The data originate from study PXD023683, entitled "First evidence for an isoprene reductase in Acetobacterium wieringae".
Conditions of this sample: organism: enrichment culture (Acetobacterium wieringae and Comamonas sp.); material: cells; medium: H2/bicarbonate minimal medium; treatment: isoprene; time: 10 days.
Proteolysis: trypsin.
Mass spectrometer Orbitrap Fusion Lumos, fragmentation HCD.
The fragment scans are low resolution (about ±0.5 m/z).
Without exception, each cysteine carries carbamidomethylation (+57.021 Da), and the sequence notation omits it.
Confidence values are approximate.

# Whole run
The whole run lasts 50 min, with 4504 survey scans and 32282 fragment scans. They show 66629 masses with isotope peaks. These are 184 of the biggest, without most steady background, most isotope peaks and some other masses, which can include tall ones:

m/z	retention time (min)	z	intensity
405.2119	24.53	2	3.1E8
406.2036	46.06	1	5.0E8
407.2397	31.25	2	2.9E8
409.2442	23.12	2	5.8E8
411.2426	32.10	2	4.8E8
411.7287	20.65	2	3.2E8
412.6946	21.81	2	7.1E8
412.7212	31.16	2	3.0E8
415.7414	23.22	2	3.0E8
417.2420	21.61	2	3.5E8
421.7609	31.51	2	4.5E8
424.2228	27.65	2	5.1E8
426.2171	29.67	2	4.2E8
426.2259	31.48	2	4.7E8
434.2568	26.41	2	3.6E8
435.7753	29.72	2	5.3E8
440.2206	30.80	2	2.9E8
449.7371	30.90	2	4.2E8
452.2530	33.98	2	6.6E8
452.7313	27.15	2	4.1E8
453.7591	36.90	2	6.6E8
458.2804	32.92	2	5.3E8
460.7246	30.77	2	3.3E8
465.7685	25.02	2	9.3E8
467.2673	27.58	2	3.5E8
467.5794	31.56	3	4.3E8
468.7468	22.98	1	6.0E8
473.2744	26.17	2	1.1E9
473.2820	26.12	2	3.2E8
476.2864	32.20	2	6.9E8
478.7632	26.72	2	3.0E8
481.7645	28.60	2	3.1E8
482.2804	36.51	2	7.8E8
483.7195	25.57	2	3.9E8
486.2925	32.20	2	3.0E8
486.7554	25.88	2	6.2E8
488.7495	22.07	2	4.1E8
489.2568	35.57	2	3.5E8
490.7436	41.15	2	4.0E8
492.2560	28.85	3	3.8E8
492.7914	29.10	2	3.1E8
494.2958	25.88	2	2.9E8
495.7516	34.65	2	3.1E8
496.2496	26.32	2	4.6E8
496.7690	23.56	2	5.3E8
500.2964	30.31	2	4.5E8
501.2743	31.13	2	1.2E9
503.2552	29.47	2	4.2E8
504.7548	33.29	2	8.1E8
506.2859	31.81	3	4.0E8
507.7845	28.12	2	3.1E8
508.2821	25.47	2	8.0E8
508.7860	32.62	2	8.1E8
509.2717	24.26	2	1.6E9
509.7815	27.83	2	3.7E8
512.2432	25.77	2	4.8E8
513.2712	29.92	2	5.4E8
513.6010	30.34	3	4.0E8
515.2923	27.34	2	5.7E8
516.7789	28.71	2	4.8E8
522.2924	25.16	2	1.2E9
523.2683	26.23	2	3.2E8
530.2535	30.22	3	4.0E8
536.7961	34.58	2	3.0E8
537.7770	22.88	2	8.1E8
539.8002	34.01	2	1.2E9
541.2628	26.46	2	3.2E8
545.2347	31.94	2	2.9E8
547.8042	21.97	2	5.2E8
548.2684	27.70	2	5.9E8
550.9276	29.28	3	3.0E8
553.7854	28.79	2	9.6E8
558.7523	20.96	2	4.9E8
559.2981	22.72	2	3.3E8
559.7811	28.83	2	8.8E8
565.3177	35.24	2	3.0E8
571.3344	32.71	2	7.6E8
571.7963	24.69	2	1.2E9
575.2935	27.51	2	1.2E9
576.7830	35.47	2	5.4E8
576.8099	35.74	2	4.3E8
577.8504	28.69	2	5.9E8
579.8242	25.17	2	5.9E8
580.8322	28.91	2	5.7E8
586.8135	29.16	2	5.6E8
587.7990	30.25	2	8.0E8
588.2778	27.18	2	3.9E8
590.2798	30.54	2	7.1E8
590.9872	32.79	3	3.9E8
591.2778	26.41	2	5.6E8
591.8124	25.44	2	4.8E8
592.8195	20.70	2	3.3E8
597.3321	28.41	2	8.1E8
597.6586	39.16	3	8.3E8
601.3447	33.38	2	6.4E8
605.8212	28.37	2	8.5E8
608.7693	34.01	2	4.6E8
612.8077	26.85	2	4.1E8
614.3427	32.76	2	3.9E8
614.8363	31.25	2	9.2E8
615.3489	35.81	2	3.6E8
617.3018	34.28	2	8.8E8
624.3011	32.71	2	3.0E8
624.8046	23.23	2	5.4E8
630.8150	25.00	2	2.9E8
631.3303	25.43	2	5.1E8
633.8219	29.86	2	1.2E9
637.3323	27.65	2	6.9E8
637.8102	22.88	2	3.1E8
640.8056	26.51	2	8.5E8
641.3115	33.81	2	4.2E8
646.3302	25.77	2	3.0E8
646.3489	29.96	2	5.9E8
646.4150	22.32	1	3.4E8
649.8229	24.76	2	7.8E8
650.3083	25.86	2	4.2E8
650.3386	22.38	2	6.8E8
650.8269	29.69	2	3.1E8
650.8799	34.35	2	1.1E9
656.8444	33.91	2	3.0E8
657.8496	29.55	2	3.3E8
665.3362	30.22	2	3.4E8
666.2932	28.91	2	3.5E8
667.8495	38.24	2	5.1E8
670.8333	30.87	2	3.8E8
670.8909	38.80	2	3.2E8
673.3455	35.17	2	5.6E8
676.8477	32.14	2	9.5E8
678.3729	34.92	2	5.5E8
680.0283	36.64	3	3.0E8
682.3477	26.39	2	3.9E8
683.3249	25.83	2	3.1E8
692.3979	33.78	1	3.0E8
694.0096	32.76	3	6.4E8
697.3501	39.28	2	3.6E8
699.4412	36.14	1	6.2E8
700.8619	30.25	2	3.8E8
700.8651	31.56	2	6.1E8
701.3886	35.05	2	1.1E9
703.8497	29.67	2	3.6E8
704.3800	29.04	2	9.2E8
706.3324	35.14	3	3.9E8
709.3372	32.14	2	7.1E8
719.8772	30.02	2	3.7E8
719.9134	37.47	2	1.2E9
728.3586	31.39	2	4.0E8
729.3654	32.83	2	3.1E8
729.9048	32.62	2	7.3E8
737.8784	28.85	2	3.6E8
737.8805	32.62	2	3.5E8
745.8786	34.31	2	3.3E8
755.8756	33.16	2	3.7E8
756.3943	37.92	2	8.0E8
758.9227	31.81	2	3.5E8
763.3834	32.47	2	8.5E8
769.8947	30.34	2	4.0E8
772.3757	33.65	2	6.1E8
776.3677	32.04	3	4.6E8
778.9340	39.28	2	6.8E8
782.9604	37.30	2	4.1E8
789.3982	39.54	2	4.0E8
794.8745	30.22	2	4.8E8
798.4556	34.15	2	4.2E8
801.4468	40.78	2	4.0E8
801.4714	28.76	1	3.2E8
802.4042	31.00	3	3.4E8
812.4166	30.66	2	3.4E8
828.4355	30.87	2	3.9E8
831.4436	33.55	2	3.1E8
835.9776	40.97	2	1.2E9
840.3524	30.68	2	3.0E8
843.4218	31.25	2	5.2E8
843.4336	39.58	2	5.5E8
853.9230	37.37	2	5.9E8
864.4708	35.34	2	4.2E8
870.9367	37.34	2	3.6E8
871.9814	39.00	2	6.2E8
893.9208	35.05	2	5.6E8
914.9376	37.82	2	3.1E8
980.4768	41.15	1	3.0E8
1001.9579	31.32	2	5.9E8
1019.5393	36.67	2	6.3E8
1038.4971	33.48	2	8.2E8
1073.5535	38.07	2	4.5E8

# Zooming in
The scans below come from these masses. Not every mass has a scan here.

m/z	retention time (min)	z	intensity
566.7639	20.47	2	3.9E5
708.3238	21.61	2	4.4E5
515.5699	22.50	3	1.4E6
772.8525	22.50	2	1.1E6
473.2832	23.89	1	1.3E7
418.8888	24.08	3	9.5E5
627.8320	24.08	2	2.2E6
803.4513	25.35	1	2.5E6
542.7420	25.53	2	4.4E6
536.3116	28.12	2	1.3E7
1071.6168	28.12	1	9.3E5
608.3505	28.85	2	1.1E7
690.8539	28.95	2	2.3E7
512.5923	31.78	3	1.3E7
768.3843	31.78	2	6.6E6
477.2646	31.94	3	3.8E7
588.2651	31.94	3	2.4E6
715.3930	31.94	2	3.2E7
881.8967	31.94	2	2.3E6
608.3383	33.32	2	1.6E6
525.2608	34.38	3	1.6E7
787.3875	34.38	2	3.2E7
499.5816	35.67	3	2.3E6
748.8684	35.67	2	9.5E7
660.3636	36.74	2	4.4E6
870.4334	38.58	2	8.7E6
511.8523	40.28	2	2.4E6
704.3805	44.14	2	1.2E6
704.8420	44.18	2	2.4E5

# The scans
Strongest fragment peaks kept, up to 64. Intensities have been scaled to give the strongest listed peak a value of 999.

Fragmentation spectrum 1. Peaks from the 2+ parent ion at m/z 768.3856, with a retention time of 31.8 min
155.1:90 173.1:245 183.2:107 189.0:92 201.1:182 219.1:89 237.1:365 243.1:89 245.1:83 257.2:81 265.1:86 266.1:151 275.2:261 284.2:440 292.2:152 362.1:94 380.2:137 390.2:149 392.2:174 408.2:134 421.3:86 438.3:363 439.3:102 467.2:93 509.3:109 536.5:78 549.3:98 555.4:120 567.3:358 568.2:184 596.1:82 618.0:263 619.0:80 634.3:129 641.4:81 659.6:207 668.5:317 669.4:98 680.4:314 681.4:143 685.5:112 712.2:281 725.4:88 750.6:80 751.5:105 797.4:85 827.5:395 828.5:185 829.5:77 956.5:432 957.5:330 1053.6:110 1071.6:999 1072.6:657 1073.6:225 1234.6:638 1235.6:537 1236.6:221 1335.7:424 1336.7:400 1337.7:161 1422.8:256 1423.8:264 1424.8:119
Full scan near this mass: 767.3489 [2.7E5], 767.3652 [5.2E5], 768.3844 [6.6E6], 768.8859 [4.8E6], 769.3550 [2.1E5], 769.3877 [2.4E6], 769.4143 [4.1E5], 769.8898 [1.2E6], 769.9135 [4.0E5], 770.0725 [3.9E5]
Proposed peptide: LSTYDEFIEYKK
Assignment confidence: confident, 99%
Peak assignments: 173.1 -> a2, 183.2 -> b2-H2O, 201.1 -> b2, 257.2 -> y2-H2O, 275.2 -> y2, 284.2 -> b3-H2O, 421.3 -> y3-NH3, 438.3 -> y3, 439.3 -> y3 M+1, 536.5 -> y8++, 549.3 -> y4-H2O, 567.3 -> y4, 618.0 -> y9++, 668.5 -> y10++, 680.4 -> y5, 681.4 -> y5 M+1, 827.5 -> y6, 828.5 -> y6 M+1, 956.5 -> y7, 957.5 -> y7 M+1, 1053.6 -> y8-H2O, 1071.6 -> y8, 1072.6 -> y8 M+1, 1234.6 -> y9, 1235.6 -> y9 M+1, 1335.7 -> y10, 1336.7 -> y10 M+1, 1422.8 -> y11, 1423.8 -> y11 M+1

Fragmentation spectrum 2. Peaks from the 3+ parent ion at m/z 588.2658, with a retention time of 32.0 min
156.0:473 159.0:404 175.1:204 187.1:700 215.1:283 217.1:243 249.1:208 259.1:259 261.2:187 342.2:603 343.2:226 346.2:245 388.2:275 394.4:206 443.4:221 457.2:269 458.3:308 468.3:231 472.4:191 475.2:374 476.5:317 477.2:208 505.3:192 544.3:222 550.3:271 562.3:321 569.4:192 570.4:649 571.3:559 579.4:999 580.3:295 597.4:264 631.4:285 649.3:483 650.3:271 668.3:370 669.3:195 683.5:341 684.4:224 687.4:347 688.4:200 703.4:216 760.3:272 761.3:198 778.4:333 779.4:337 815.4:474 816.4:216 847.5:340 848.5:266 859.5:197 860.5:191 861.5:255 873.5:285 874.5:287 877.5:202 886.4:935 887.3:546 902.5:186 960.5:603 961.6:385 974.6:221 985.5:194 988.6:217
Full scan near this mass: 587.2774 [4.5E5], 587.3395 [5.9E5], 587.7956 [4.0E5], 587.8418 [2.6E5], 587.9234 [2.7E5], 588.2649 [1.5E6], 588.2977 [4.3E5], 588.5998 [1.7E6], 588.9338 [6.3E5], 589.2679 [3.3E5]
Proposed peptide: TQTHEAFAVESGYWH
Assignment confidence: confident, 99%
Peak assignments: 156.0 -> y1, 159.0 -> immonium W, 342.2 -> y2, 468.3 -> b4, 505.3 -> y3, 544.3 -> y4-H2O, 562.3 -> y4, 597.4 -> b5, 649.3 -> y5, 650.3 -> y5 M+1, 668.3 -> b6, 669.3 -> b6 M+1, 760.3 -> y6-H2O, 778.4 -> y6, 815.4 -> b7, 816.4 -> b7 M+1, 877.5 -> y7, 886.4 -> b8, 887.3 -> b8 M+1, 985.5 -> b9

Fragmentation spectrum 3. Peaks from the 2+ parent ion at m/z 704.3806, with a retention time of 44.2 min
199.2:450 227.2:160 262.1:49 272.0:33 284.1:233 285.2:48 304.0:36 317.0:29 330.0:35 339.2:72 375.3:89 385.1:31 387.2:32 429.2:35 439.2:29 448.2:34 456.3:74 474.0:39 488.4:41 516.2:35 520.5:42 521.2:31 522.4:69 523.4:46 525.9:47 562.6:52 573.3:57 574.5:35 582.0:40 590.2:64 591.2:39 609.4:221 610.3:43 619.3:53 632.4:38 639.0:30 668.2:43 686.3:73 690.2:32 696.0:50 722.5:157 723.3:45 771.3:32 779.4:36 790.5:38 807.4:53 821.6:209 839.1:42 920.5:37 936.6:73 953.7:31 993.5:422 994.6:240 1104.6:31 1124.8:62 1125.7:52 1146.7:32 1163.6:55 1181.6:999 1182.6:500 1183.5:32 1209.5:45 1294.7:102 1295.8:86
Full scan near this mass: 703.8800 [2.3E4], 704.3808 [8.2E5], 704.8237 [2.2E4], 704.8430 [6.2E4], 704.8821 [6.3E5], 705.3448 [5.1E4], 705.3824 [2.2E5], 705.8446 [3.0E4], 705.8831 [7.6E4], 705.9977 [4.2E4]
Proposed peptide: ILGMGDVLSFIDK
Assignment confidence: confident, 99%
Peak assignments: 199.2 -> a2, 227.2 -> b2, 262.1 -> y2, 284.1 -> b3, 375.3 -> y3, 522.4 -> y4, 609.4 -> y5, 610.3 -> y5 M+1, 722.5 -> y6, 723.3 -> y6 M+1, 821.6 -> y7, 936.6 -> y8, 993.5 -> y9, 994.6 -> y9 M+1, 1146.7 -> b11, 1163.6 -> y11-H2O, 1181.6 -> y11, 1182.6 -> y11 M+1, 1294.7 -> y12, 1295.8 -> y12 M+1

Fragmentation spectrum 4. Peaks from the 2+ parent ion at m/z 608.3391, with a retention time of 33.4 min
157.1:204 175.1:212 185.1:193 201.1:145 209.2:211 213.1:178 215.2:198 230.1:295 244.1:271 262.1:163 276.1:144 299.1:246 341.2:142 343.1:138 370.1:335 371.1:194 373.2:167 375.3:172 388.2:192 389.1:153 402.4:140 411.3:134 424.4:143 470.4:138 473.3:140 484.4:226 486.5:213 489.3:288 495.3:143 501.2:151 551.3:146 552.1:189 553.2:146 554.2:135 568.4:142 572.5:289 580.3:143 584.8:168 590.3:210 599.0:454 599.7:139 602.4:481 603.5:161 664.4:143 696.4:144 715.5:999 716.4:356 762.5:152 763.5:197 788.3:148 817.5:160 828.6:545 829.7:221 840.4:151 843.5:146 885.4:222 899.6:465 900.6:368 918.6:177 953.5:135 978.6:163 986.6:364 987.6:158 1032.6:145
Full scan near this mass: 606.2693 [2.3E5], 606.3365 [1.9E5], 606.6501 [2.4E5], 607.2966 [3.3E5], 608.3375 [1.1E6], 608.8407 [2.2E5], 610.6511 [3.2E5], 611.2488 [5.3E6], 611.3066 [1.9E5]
Proposed peptide: NDSAIILNVTR
Assignment confidence: confident, 99%
Peak assignments: 157.1 -> y1-H2O, 175.1 -> y1, 213.1 -> b2-NH3, 230.1 -> b2, 276.1 -> y2, 299.1 -> b3-H2O, 370.1 -> b4-H2O, 375.3 -> y3, 388.2 -> b4, 473.3 -> a5, 489.3 -> y4, 501.2 -> b5, 551.3 -> y10++, 599.0 -> precursor-H2O++, 602.4 -> y5, 603.5 -> y5 M+1, 715.5 -> y6, 716.4 -> y6 M+1, 828.6 -> y7, 829.7 -> y7 M+1, 899.6 -> y8, 986.6 -> y9, 987.6 -> y9 M+1

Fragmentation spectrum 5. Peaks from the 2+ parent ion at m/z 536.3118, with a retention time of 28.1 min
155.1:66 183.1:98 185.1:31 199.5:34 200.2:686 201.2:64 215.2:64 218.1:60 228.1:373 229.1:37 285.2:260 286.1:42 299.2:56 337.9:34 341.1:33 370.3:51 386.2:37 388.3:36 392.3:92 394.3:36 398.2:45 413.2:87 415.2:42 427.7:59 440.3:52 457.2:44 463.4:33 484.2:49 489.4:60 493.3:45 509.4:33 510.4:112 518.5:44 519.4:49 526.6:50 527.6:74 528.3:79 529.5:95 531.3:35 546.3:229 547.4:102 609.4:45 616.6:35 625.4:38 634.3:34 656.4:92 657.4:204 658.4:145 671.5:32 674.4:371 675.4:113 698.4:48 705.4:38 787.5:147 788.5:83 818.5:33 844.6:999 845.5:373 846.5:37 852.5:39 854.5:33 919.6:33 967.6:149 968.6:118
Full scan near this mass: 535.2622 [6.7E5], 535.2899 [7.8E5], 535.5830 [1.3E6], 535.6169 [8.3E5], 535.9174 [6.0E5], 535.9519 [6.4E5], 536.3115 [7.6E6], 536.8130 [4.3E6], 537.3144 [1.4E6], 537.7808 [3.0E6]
Proposed peptide: NLGIQGTAVAK
Assignment confidence: confident, 99%
Peak assignments: 200.2 -> a2, 218.1 -> y2, 228.1 -> b2, 285.2 -> b3, 299.2 -> y3-H2O, 388.3 -> y4, 394.3 -> y8++, 398.2 -> b4, 489.4 -> y5, 509.4 -> b5-NH3, 528.3 -> y6-H2O, 546.3 -> y6, 547.4 -> y6 M+1, 656.4 -> y7-H2O or a7, 657.4 -> y7-NH3, 674.4 -> y7, 675.4 -> y7 M+1, 787.5 -> y8, 788.5 -> y8 M+1, 844.6 -> y9, 845.5 -> y9 M+1, 854.5 -> b9

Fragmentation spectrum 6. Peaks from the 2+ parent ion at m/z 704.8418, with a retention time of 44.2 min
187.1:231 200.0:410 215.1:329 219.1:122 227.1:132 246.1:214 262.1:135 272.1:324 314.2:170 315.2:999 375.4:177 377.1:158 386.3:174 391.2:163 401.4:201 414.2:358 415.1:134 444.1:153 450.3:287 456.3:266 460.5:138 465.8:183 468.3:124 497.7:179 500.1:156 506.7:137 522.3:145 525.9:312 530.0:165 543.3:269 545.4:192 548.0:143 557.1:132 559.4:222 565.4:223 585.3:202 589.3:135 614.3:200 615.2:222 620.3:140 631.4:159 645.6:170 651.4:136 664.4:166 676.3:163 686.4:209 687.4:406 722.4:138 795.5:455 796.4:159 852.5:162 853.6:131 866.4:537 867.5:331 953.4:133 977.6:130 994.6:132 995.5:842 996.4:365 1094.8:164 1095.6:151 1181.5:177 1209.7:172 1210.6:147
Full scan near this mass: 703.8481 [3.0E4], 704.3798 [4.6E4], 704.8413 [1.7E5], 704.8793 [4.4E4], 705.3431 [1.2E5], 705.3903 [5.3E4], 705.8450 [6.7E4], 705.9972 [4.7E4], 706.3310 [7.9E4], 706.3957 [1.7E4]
Proposed peptide: [+43.0058]-GVDVEAMVDGFVK
Assignment confidence: fairly confident, 90%
Peak assignments: 200.0 -> b2, 246.1 -> y2, 315.2 -> b3, 386.3 -> a4, 414.2 -> b4, 415.1 -> b4 M+1, 450.3 -> y4, 543.3 -> b5, 548.0 -> y10++, 565.4 -> y5, 614.3 -> b6, 664.4 -> y6, 795.5 -> y7, 796.4 -> y7 M+1, 866.4 -> y8, 867.5 -> y8 M+1, 995.5 -> y9, 996.4 -> y9 M+1, 1209.7 -> y11, 1210.6 -> y11 M+1

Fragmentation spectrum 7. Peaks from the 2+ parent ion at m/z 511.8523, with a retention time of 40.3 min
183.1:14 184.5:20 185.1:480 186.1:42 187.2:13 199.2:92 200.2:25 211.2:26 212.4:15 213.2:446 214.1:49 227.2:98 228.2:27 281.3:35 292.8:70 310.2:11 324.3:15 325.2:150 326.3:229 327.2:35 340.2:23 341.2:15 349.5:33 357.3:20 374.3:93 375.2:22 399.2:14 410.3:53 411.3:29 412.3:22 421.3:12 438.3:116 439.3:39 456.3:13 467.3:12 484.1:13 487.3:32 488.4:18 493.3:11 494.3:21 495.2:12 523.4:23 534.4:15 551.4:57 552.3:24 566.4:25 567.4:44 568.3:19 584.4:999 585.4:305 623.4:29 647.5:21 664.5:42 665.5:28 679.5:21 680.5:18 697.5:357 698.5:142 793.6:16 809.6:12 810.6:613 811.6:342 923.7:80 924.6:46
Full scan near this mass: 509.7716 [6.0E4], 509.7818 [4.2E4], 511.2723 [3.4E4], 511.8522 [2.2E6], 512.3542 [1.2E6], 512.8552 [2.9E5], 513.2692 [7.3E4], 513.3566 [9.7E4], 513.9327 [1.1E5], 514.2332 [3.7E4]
Proposed peptide: VLLLPLNIK
Assignment confidence: confident, 99%
Peak assignments: 185.1 -> a2, 213.2 -> b2, 292.8 -> y5++, 326.3 -> b3, 374.3 -> y3, 375.2 -> y3 M+1, 439.3 -> b4, 487.3 -> y4, 566.4 -> y5-H2O, 567.4 -> y5-NH3, 568.3 -> y5-NH3 M+1, 584.4 -> y5, 585.4 -> y5 M+1, 679.5 -> y6-H2O, 697.5 -> y6, 698.5 -> y6 M+1, 810.6 -> y7, 811.6 -> y7 M+1, 923.7 -> y8, 924.6 -> y8 M+1

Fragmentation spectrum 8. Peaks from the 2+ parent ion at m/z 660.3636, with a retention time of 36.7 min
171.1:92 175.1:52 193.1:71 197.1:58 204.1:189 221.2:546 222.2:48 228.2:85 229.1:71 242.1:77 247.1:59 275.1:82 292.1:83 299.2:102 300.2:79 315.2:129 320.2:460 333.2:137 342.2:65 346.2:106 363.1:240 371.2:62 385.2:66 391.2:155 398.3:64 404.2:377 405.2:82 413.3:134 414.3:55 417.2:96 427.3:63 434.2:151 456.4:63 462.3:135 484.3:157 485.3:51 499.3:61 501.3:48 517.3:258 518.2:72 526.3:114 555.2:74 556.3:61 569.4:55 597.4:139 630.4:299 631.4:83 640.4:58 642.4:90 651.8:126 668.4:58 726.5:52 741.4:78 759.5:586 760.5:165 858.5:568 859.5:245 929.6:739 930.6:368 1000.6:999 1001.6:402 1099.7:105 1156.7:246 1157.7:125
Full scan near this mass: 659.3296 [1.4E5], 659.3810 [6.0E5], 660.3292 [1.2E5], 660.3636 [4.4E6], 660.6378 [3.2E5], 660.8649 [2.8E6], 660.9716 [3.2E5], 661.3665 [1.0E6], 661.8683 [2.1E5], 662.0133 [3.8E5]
Proposed peptide: YGVAAVELIAEGK
Assignment confidence: confident, 99%
Peak assignments: 193.1 -> a2, 204.1 -> y2, 221.2 -> b2, 292.1 -> a3, 315.2 -> y3-H2O, 320.2 -> b3, 333.2 -> y3, 371.2 -> y7-H2O++, 391.2 -> b4, 404.2 -> y4, 405.2 -> y4 M+1, 434.2 -> a5, 456.4 -> y9-H2O++, 462.3 -> b5, 499.3 -> y5-H2O, 517.3 -> y5, 518.2 -> y5 M+1, 630.4 -> y6, 631.4 -> y6 M+1, 741.4 -> y7-H2O, 759.5 -> y7, 760.5 -> y7 M+1, 858.5 -> y8, 859.5 -> y8 M+1, 929.6 -> y9, 930.6 -> y9 M+1, 1000.6 -> y10, 1001.6 -> y10 M+1, 1099.7 -> y11, 1156.7 -> y12, 1157.7 -> y12 M+1

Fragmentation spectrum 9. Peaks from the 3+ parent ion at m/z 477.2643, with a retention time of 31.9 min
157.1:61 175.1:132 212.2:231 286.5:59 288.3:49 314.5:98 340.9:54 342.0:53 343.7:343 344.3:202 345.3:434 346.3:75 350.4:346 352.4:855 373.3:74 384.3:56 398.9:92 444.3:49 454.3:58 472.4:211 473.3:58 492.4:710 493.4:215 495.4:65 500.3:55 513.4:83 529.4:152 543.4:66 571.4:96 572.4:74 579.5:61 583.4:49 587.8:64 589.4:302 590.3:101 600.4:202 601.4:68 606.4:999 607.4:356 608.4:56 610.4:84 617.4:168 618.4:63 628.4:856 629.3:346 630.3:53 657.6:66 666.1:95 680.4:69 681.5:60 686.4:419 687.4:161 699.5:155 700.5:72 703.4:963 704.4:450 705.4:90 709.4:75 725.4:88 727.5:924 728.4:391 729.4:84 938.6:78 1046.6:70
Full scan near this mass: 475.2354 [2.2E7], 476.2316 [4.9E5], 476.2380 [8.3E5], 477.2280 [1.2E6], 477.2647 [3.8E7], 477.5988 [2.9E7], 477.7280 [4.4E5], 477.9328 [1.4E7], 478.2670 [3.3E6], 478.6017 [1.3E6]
Proposed peptide: VGVKEDVPNFGLR
Assignment confidence: confident, 99%
Peak assignments: 175.1 -> y1, 288.3 -> y2, 314.5 -> b6++, 345.3 -> y3, 352.4 -> y6++, 384.3 -> b4, 492.4 -> y4, 493.4 -> y4 M+1, 495.4 -> b5-H2O, 513.4 -> b5, 543.4 -> b10++, 587.8 -> y10++, 589.4 -> y5-NH3, 590.3 -> y5-NH3 M+1, 600.4 -> a6, 606.4 -> y5, 607.4 -> y5 M+1, 610.4 -> b6-H2O, 628.4 -> b6 or b12++, 666.1 -> y12++, 699.5 -> a7, 703.4 -> y6, 704.4 -> y6 M+1, 709.4 -> b7-H2O, 727.5 -> b7, 728.4 -> b7 M+1, 938.6 -> b9, 1046.6 -> y9

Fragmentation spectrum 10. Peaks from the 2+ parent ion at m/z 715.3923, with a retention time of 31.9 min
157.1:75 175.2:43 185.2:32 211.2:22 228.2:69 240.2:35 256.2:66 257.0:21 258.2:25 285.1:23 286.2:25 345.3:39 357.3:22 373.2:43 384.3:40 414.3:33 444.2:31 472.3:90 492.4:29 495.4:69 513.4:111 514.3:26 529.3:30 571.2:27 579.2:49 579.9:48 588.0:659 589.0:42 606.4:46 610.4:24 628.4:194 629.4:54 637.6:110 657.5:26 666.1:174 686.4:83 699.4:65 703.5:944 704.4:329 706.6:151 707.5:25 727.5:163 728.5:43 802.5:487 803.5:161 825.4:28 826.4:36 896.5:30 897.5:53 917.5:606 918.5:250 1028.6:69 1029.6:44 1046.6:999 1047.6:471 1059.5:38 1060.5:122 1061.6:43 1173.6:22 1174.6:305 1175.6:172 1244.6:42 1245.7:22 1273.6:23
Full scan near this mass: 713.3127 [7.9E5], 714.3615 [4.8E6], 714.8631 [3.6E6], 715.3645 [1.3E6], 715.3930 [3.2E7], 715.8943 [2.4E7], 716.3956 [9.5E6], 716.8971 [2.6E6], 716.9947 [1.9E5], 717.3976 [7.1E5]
The same neutral mass as scan 9, in a different charge state and at about the same time. Recurring here: that scan's y1, y3, y4, y5, y6, y9, y10++ and y12++.
Proposed peptide: VGVKEDVPNFGLR
Assignment confidence: confident, 99%
Peak assignments: 175.2 -> y1, 228.2 -> a3, 256.2 -> b3, 345.3 -> y3, 384.3 -> b4, 492.4 -> y4, 495.4 -> b5-H2O, 513.4 -> b5, 514.3 -> b5 M+1, 588.0 -> y10++, 606.4 -> y5, 610.4 -> b6-H2O, 628.4 -> b6, 629.4 -> b6 M+1, 637.6 -> y11++, 666.1 -> y12++, 686.4 -> y6-NH3, 699.4 -> a7, 703.5 -> y6, 704.4 -> y6 M+1, 706.6 -> precursor-H2O++, 727.5 -> b7, 728.5 -> b7 M+1, 802.5 -> y7, 803.5 -> y7 M+1, 917.5 -> y8, 918.5 -> y8 M+1, 1028.6 -> y9-H2O, 1046.6 -> y9, 1047.6 -> y9 M+1, 1174.6 -> y10, 1175.6 -> y10 M+1

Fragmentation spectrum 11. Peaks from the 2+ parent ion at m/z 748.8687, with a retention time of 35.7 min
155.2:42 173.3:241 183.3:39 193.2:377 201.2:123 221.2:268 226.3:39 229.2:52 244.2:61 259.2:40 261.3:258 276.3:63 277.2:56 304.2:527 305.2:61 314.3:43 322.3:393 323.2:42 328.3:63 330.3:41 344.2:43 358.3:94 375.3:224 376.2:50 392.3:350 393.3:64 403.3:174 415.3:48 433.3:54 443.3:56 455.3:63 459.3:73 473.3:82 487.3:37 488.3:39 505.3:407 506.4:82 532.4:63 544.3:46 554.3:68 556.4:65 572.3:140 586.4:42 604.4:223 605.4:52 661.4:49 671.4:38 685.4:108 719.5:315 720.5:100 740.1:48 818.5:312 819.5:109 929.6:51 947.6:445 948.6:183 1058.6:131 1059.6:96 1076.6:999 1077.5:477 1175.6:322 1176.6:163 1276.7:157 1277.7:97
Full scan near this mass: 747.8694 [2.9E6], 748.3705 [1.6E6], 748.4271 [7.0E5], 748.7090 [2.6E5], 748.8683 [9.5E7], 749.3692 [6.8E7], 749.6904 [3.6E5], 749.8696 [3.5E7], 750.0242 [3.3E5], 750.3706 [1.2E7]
Proposed peptide: GYTVEEVDVLMNK
Assignment confidence: confident, 99%
Peak assignments: 193.2 -> a2, 221.2 -> b2, 244.2 -> y2-NH3, 261.3 -> y2, 304.2 -> b3-H2O, 322.3 -> b3, 375.3 -> y3-NH3, 376.2 -> y3-NH3 M+1, 392.3 -> y3, 403.3 -> b4-H2O, 487.3 -> y4-H2O, 488.3 -> y4-NH3, 505.3 -> y4, 506.4 -> y4 M+1, 532.4 -> b5-H2O, 586.4 -> y5-H2O, 604.4 -> y5, 605.4 -> y5 M+1, 661.4 -> b6-H2O, 719.5 -> y6, 740.1 -> precursor-H2O++, 818.5 -> y7, 819.5 -> y7 M+1, 929.6 -> y8-H2O, 947.6 -> y8, 948.6 -> y8 M+1, 1058.6 -> y9-H2O, 1076.6 -> y9, 1077.5 -> y9 M+1, 1175.6 -> y10, 1176.6 -> y10 M+1, 1276.7 -> y11, 1277.7 -> y11 M+1

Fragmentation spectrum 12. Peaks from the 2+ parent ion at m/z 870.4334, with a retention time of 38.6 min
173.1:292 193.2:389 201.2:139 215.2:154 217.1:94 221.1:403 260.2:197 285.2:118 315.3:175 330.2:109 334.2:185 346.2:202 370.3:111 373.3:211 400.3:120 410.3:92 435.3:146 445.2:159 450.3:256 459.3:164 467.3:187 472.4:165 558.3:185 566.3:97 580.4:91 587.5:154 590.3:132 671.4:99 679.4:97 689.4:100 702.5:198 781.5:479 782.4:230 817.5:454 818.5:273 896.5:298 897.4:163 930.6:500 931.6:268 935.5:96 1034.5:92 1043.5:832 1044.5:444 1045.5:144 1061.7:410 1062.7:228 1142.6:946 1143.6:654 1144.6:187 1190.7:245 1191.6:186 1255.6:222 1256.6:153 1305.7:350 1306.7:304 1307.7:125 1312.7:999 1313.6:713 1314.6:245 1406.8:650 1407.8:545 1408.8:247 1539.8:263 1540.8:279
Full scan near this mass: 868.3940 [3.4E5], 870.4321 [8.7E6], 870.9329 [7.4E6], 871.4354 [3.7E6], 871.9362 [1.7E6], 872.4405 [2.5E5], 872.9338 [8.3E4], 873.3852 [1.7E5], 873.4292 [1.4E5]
Proposed peptide: TVGGIGIVFDSEDQFR
Assignment confidence: confident, 99%
Peak assignments: 173.1 -> a2, 201.2 -> b2, 315.3 -> b4, 400.3 -> a5, 410.3 -> b5-H2O, 450.3 -> y3, 467.3 -> b6-H2O, 580.4 -> b7-H2O, 679.4 -> b8-H2O, 781.5 -> y6, 782.4 -> y6 M+1, 896.5 -> y7, 897.4 -> y7 M+1, 1043.5 -> y8, 1044.5 -> y8 M+1, 1142.6 -> y9, 1143.6 -> y9 M+1, 1255.6 -> y10, 1256.6 -> y10 M+1, 1312.7 -> y11, 1313.6 -> y11 M+1, 1539.8 -> y14, 1540.8 -> y14 M+1

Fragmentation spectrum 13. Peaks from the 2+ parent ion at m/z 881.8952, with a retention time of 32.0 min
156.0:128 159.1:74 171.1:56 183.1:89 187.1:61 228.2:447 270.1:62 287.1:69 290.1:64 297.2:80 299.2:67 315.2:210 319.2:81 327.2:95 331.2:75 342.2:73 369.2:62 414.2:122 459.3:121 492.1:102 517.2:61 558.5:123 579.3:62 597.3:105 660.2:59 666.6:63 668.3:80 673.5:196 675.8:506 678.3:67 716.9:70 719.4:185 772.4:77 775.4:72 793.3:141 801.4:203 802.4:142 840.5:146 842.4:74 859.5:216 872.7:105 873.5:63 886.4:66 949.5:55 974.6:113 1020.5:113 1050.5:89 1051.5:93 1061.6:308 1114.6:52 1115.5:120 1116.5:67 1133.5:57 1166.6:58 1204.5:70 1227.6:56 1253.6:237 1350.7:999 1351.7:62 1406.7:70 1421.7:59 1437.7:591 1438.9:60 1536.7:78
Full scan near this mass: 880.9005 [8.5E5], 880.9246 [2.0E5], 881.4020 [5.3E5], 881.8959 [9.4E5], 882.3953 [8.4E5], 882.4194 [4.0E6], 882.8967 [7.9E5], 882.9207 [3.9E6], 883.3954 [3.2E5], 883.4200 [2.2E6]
Same neutral mass as scan 2, in a different charge state and at about the same time. The peaks in common include that scan's b5, b6, b8, y1 and y2.
Proposed peptide: TQTHEAFAVESGYWH
Assignment confidence: leaning, 80%
Peak assignments: 156.0 -> y1, 159.1 -> immonium W, 331.2 -> b3, 342.2 -> y2, 579.3 -> b5-H2O, 597.3 -> b5, 668.3 -> b6, 716.9 -> y12++, 872.7 -> precursor-H2O++, 886.4 -> b8, 1114.6 -> b10, 1166.6 -> y10, 1421.7 -> b13

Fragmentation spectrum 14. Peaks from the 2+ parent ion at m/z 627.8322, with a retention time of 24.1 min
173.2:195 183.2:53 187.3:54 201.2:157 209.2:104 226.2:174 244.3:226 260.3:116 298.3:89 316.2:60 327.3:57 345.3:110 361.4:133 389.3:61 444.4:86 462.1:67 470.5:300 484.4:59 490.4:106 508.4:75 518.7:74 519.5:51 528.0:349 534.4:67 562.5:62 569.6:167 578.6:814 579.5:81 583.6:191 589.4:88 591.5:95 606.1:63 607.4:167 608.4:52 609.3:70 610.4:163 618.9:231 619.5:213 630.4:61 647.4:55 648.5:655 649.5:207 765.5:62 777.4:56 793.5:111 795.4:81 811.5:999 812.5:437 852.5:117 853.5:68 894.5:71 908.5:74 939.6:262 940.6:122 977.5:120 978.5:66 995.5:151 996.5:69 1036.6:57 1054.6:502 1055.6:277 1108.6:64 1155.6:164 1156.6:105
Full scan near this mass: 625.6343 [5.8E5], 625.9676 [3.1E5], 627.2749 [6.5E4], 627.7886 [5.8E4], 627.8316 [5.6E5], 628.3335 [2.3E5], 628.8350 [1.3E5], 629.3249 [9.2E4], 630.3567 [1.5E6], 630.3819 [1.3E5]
Proposed peptide: VTDKYGTETIK
Assignment confidence: confident, 99%
Peak assignments: 173.2 -> a2, 183.2 -> b2-H2O, 201.2 -> b2, 260.3 -> y2, 298.3 -> b3-H2O, 316.2 -> b3, 361.4 -> y3, 444.4 -> b4, 470.5 -> y8++, 490.4 -> y4, 528.0 -> y9++, 569.6 -> y10-H2O++, 578.6 -> y10++, 589.4 -> b5-H2O, 591.5 -> y5, 607.4 -> b5, 608.4 -> b5 M+1, 618.9 -> precursor-H2O++, 630.4 -> y6-H2O, 647.4 -> b6-NH3, 648.5 -> y6, 649.5 -> y6 M+1, 765.5 -> b7, 793.5 -> y7-H2O, 811.5 -> y7, 812.5 -> y7 M+1, 894.5 -> b8, 939.6 -> y8, 940.6 -> y8 M+1, 977.5 -> b9-H2O, 995.5 -> b9, 996.5 -> b9 M+1, 1036.6 -> y9-H2O, 1054.6 -> y9, 1055.6 -> y9 M+1, 1108.6 -> b10, 1155.6 -> y10, 1156.6 -> y10 M+1

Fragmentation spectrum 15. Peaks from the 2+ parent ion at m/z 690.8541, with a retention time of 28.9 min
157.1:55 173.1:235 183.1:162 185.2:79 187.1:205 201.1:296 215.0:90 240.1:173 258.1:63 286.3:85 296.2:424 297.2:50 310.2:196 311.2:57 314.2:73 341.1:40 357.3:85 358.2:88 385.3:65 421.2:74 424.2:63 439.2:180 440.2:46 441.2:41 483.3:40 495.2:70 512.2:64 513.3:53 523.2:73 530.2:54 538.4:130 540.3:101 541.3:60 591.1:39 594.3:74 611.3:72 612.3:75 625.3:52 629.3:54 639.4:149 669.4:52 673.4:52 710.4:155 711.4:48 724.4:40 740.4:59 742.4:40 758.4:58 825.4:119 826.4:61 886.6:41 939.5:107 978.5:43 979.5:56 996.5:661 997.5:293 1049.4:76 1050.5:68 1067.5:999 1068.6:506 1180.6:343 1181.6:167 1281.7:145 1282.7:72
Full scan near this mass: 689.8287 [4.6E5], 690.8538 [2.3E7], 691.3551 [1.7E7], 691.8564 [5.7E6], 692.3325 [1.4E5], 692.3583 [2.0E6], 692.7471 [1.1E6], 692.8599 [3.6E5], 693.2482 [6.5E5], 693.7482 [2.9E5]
Proposed peptide: VTIAGNDATVEKY
Assignment confidence: confident, 99%
Peak assignments: 173.1 -> a2, 183.1 -> b2-H2O, 201.1 -> b2, 286.3 -> a3, 296.2 -> b3-H2O, 310.2 -> y2, 314.2 -> b3, 357.3 -> a4, 385.3 -> b4, 421.2 -> y3-H2O, 424.2 -> b5-H2O, 439.2 -> y3, 440.2 -> y3 M+1, 538.4 -> y4, 639.4 -> y5, 710.4 -> y6, 711.4 -> y6 M+1, 724.4 -> b8-H2O, 742.4 -> b8, 825.4 -> y7, 939.5 -> y8, 978.5 -> y9-H2O, 979.5 -> y9-NH3, 996.5 -> y9, 997.5 -> y9 M+1, 1067.5 -> y10, 1068.6 -> y10 M+1, 1180.6 -> y11, 1281.7 -> y12, 1282.7 -> y12 M+1

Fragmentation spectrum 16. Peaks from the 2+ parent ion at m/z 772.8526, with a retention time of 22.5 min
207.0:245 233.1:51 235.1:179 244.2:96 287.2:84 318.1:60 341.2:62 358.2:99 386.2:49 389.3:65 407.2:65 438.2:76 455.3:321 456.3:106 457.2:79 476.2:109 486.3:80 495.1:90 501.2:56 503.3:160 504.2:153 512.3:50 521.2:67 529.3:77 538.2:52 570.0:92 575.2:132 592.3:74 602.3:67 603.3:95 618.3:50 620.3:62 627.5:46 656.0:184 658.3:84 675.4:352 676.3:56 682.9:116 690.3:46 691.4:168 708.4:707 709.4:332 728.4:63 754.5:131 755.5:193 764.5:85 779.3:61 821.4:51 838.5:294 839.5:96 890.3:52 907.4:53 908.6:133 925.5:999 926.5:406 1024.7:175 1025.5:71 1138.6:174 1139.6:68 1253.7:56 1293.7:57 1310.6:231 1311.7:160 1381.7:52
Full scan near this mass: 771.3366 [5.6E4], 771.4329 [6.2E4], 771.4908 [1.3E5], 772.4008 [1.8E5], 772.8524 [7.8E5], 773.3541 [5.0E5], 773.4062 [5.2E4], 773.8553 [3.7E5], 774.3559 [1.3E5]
Proposed peptide: YAGDNVSYGDNNKK
Assignment confidence: confident, 99%
Peak assignments: 207.0 -> a2, 235.1 -> b2, 389.3 -> y3, 407.2 -> b4, 486.3 -> y4-NH3, 503.3 -> y4, 521.2 -> b5, 570.0 -> y10++, 592.3 -> a6, 602.3 -> b6-H2O, 603.3 -> b6-NH3, 618.3 -> y5, 620.3 -> b6, 627.5 -> y11++, 656.0 -> y12++, 658.3 -> y6-NH3, 675.4 -> y6, 676.3 -> y6 M+1, 690.3 -> b7-NH3, 691.4 -> y13++, 821.4 -> y7-NH3, 838.5 -> y7, 839.5 -> y7 M+1, 907.4 -> y8-H2O, 925.5 -> y8, 926.5 -> y8 M+1, 1024.7 -> y9, 1138.6 -> y10, 1253.7 -> y11, 1293.7 -> y12-NH3, 1310.6 -> y12, 1311.7 -> y12 M+1

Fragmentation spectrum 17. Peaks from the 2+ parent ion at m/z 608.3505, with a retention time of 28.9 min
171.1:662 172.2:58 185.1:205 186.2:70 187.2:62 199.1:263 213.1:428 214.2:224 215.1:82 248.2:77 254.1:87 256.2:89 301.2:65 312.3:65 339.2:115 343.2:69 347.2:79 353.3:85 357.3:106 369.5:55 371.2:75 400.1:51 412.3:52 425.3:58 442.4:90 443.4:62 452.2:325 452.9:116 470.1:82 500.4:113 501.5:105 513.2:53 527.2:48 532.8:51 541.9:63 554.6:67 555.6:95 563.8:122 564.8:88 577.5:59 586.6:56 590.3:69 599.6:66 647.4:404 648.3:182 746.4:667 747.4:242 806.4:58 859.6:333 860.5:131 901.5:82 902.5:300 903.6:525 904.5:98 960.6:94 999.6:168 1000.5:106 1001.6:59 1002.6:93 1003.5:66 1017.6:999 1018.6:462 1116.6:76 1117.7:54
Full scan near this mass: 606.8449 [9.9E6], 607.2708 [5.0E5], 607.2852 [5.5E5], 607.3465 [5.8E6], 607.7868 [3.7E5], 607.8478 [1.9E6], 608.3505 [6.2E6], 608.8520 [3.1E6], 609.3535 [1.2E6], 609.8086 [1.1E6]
Proposed peptide: VVGTIVGNEVTK
Assignment confidence: confident, 99%
Peak assignments: 171.1 -> a2, 199.1 -> b2, 248.2 -> y2, 256.2 -> b3, 339.2 -> b4-H2O, 347.2 -> y3, 357.3 -> b4, 442.4 -> a5, 500.4 -> y10-H2O++, 590.3 -> y5, 599.6 -> precursor-H2O++, 647.4 -> y6, 648.3 -> y6 M+1, 746.4 -> y7, 747.4 -> y7 M+1, 859.6 -> y8, 860.5 -> y8 M+1, 960.6 -> y9, 999.6 -> y10-H2O, 1000.5 -> y10-H2O M+1, 1017.6 -> y10, 1018.6 -> y10 M+1, 1116.6 -> y11, 1117.7 -> y11 M+1

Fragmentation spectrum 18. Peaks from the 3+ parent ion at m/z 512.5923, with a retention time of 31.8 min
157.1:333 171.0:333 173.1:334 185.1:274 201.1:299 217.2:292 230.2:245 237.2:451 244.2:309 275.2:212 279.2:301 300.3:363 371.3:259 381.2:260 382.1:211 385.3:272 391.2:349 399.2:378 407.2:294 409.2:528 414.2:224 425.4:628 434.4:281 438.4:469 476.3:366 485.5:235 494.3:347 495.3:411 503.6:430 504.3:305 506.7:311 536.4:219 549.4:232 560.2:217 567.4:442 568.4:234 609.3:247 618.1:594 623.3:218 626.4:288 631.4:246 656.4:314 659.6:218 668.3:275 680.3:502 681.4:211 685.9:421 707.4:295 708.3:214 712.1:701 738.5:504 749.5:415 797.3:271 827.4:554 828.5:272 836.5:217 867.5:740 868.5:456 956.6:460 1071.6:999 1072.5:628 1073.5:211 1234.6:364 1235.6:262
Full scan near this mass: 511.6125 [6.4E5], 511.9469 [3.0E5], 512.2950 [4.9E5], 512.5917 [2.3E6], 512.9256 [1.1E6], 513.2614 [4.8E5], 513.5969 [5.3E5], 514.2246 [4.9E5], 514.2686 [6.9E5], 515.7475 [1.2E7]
Same neutral mass as scan 1, in a different charge state and at about the same time. Shared peaks include that scan's y5, y6, y7, y8, y8++, y9, y9++ and y10++.
Proposed peptide: LSTYDEFIEYKK
Assignment confidence: confident, 99%
Peak assignments: 201.1 -> b2, 275.2 -> y2, 414.2 -> y6++, 438.4 -> y3, 476.3 -> b8-H2O++, 485.5 -> b8++, 506.7 -> precursor-H2O+++, 536.4 -> y8++, 567.4 -> y4, 618.1 -> y9++, 631.4 -> b10++, 668.3 -> y10++, 680.3 -> y5, 681.4 -> y5 M+1, 712.1 -> y11++, 827.4 -> y6, 828.5 -> y6 M+1, 956.6 -> y7, 1071.6 -> y8, 1072.5 -> y8 M+1, 1234.6 -> y9, 1235.6 -> y9 M+1

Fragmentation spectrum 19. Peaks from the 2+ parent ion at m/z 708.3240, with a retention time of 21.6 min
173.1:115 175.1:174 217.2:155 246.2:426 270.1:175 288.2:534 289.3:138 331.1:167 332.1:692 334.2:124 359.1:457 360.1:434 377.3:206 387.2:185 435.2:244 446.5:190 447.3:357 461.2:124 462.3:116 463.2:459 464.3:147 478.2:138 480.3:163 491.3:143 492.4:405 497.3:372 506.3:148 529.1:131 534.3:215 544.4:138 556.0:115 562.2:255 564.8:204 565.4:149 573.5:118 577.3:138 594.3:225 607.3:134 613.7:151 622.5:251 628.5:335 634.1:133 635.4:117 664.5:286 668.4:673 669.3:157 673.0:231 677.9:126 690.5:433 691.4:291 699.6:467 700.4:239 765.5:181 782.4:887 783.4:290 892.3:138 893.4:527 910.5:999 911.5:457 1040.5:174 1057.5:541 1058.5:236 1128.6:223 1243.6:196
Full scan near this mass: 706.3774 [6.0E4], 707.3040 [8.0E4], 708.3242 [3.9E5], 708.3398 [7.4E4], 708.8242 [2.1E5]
Proposed peptide: ATDAFQNGNHNAR
Assignment confidence: confident, 99%
Peak assignments: 173.1 -> b2, 175.1 -> y1, 246.2 -> y2, 270.1 -> b3-H2O, 288.2 -> b3, 359.1 -> b4, 478.2 -> a5, 480.3 -> y4-NH3, 497.3 -> y4, 506.3 -> b5, 564.8 -> y10++, 594.3 -> y5-NH3, 622.5 -> y11++, 668.4 -> y6, 669.3 -> y6 M+1, 673.0 -> y12++, 699.6 -> precursor-H2O++, 782.4 -> y7, 783.4 -> y7 M+1, 910.5 -> y8, 911.5 -> y8 M+1, 1040.5 -> y9-NH3, 1057.5 -> y9, 1058.5 -> y9 M+1, 1128.6 -> y10, 1243.6 -> y11

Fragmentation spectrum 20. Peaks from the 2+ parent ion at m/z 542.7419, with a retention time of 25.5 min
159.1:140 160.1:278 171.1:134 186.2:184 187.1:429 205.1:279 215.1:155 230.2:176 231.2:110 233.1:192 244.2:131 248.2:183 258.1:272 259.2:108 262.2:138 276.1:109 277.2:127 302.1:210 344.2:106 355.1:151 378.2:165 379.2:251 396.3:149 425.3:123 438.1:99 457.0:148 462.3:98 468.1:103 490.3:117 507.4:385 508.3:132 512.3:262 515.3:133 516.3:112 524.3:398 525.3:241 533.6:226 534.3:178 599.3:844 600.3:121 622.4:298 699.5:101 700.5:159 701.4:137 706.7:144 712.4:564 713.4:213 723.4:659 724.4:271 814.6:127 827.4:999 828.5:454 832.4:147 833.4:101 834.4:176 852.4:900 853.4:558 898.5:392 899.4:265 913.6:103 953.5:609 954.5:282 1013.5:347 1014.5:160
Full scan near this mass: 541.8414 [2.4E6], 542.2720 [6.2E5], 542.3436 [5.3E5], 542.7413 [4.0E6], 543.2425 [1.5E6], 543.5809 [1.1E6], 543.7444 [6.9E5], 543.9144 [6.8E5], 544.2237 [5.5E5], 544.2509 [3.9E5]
Proposed peptide: MTETDQFGR
Assignment confidence: confident, 99%
Peak assignments: 205.1 -> a2, 215.1 -> b2-H2O or y2-NH3, 233.1 -> b2, 344.2 -> b3-H2O, 379.2 -> y3, 507.4 -> y4, 508.3 -> y4 M+1, 622.4 -> y5, 723.4 -> y6, 724.4 -> y6 M+1, 834.4 -> y7-H2O, 852.4 -> y7, 953.5 -> y8, 954.5 -> y8 M+1

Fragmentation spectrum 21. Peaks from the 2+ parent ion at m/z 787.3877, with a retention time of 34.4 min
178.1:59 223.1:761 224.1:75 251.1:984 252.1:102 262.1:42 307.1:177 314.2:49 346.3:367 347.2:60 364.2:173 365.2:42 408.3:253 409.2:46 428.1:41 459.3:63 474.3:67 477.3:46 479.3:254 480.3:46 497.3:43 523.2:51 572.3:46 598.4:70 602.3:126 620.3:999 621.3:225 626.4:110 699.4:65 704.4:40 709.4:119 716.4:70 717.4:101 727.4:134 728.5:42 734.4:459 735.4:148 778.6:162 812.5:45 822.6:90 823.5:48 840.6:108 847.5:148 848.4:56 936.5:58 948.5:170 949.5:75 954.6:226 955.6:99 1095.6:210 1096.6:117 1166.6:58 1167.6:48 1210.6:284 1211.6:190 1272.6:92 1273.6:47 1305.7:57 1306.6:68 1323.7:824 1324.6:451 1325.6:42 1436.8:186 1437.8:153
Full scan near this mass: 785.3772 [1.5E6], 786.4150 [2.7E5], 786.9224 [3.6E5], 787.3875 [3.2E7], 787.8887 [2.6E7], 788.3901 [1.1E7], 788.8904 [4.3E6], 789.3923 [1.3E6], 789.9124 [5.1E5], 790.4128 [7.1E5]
Proposed peptide: HLLDFTINPDTCK
Assignment confidence: confident, 99%
Peak assignments: 223.1 -> a2, 251.1 -> b2, 307.1 -> y2, 346.3 -> b3-H2O, 364.2 -> b3, 365.2 -> b3 M+1, 408.3 -> y3, 409.2 -> y3 M+1, 479.3 -> b4, 480.3 -> b4 M+1, 523.2 -> y4, 598.4 -> a5, 602.3 -> y5-H2O, 620.3 -> y5, 621.3 -> y5 M+1, 626.4 -> b5, 699.4 -> a6, 709.4 -> b6-H2O, 716.4 -> y6-H2O, 717.4 -> y6-NH3, 727.4 -> b6, 728.5 -> b6 M+1, 734.4 -> y6, 735.4 -> y6 M+1, 778.6 -> precursor-H2O++, 812.5 -> a7, 822.6 -> b7-H2O, 840.6 -> b7, 847.5 -> y7, 848.4 -> y7 M+1, 936.5 -> b8-H2O, 948.5 -> y8, 949.5 -> y8 M+1, 954.6 -> b8, 955.6 -> b8 M+1, 1095.6 -> y9, 1096.6 -> y9 M+1, 1166.6 -> b10, 1167.6 -> b10 M+1, 1210.6 -> y10, 1211.6 -> y10 M+1, 1305.7 -> y11-H2O, 1306.6 -> y11-NH3, 1323.7 -> y11, 1324.6 -> y11 M+1, 1436.8 -> y12, 1437.8 -> y12 M+1

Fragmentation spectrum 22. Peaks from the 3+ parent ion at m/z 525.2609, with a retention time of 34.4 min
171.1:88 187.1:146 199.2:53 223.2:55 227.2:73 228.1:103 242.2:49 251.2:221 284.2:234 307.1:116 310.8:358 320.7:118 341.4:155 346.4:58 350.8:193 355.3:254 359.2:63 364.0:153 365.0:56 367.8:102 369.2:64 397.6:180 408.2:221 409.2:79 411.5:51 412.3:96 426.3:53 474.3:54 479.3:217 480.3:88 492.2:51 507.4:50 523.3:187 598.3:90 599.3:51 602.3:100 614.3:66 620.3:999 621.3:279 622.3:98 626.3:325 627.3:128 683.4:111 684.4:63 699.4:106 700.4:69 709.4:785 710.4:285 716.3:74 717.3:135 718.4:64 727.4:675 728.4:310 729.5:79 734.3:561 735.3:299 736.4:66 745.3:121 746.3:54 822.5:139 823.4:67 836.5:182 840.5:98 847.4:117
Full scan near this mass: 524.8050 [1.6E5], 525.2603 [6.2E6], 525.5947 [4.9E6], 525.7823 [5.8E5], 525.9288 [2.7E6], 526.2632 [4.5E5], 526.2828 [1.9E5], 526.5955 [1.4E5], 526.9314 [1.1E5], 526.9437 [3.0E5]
The same neutral mass as scan 21, in a different charge state and at about the same time. The peaks in common include that scan's b6, b7, y2, y3, y4, y5, y6 and y7.
Proposed peptide: HLLDFTINPDTCK
Assignment confidence: confident, 99%
Peak assignments: 223.2 -> a2, 251.2 -> b2, 307.1 -> y2, 310.8 -> y5++, 355.3 -> b6-H2O++, 367.8 -> y6++, 408.2 -> y3, 409.2 -> y3 M+1, 479.3 -> b4, 480.3 -> b4 M+1, 523.3 -> y4, 602.3 -> y5-H2O, 620.3 -> y5, 621.3 -> y5 M+1, 626.3 -> b5, 627.3 -> b5 M+1, 709.4 -> b6-H2O, 710.4 -> b6-H2O M+1, 716.3 -> y6-H2O, 717.3 -> y6-NH3, 718.4 -> y6-NH3 M+1, 727.4 -> b6, 728.4 -> b6 M+1, 734.3 -> y6, 735.3 -> y6 M+1, 822.5 -> b7-H2O, 823.4 -> b7-H2O M+1, 840.5 -> b7, 847.4 -> y7

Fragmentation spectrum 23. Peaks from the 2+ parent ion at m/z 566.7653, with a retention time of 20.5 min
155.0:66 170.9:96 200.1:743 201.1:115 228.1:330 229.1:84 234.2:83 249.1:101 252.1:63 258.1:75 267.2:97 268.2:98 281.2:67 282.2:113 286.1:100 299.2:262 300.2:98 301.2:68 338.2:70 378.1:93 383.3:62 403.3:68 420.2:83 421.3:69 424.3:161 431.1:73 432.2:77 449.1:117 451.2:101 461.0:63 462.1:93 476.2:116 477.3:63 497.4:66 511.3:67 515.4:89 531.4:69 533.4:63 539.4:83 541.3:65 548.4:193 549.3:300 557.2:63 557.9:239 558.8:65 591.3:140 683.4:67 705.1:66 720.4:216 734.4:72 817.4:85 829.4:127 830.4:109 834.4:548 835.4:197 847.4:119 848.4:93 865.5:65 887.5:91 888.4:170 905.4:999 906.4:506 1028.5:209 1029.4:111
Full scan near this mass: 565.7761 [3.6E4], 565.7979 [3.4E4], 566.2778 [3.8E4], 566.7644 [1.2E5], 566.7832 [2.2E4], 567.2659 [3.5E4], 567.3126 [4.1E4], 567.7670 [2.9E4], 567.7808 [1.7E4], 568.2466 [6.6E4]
Proposed peptide: NLANEDNQSK
Assignment confidence: fairly confident, 95%
Peak assignments: 200.1 -> a2, 228.1 -> b2, 234.2 -> y2, 281.2 -> b3-H2O, 282.2 -> b3-NH3, 299.2 -> b3, 476.2 -> y4, 557.9 -> precursor-H2O++, 591.3 -> y5, 720.4 -> y6, 834.4 -> y7, 835.4 -> y7 M+1, 888.4 -> y8-NH3, 905.4 -> y8, 906.4 -> y8 M+1

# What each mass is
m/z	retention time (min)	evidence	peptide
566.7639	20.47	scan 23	NLANEDNQSK
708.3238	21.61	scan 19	ATDAFQNGNHNAR
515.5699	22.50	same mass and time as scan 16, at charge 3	YAGDNVSYGDNNKK
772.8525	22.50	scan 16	YAGDNVSYGDNNKK
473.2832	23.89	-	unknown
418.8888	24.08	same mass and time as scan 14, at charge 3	VTDKYGTETIK
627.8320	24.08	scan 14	VTDKYGTETIK
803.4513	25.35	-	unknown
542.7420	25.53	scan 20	MTETDQFGR
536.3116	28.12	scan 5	NLGIQGTAVAK
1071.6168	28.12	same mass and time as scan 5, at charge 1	NLGIQGTAVAK
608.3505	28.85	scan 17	VVGTIVGNEVTK
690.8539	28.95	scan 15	VTIAGNDATVEKY
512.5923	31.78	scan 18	LSTYDEFIEYKK
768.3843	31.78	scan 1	LSTYDEFIEYKK
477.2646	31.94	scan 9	VGVKEDVPNFGLR
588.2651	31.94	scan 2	TQTHEAFAVESGYWH
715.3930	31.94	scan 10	VGVKEDVPNFGLR
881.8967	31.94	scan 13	TQTHEAFAVESGYWH (uncertain)
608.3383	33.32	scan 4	NDSAIILNVTR
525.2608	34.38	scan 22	HLLDFTINPDTCK
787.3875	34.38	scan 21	HLLDFTINPDTCK
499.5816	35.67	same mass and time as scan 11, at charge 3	GYTVEEVDVLMNK
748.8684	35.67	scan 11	GYTVEEVDVLMNK
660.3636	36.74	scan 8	YGVAAVELIAEGK
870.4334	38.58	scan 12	TVGGIGIVFDSEDQFR
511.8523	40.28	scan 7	VLLLPLNIK
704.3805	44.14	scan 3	ILGMGDVLSFIDK
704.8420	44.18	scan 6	[+43.0058]-GVDVEAMVDGFVK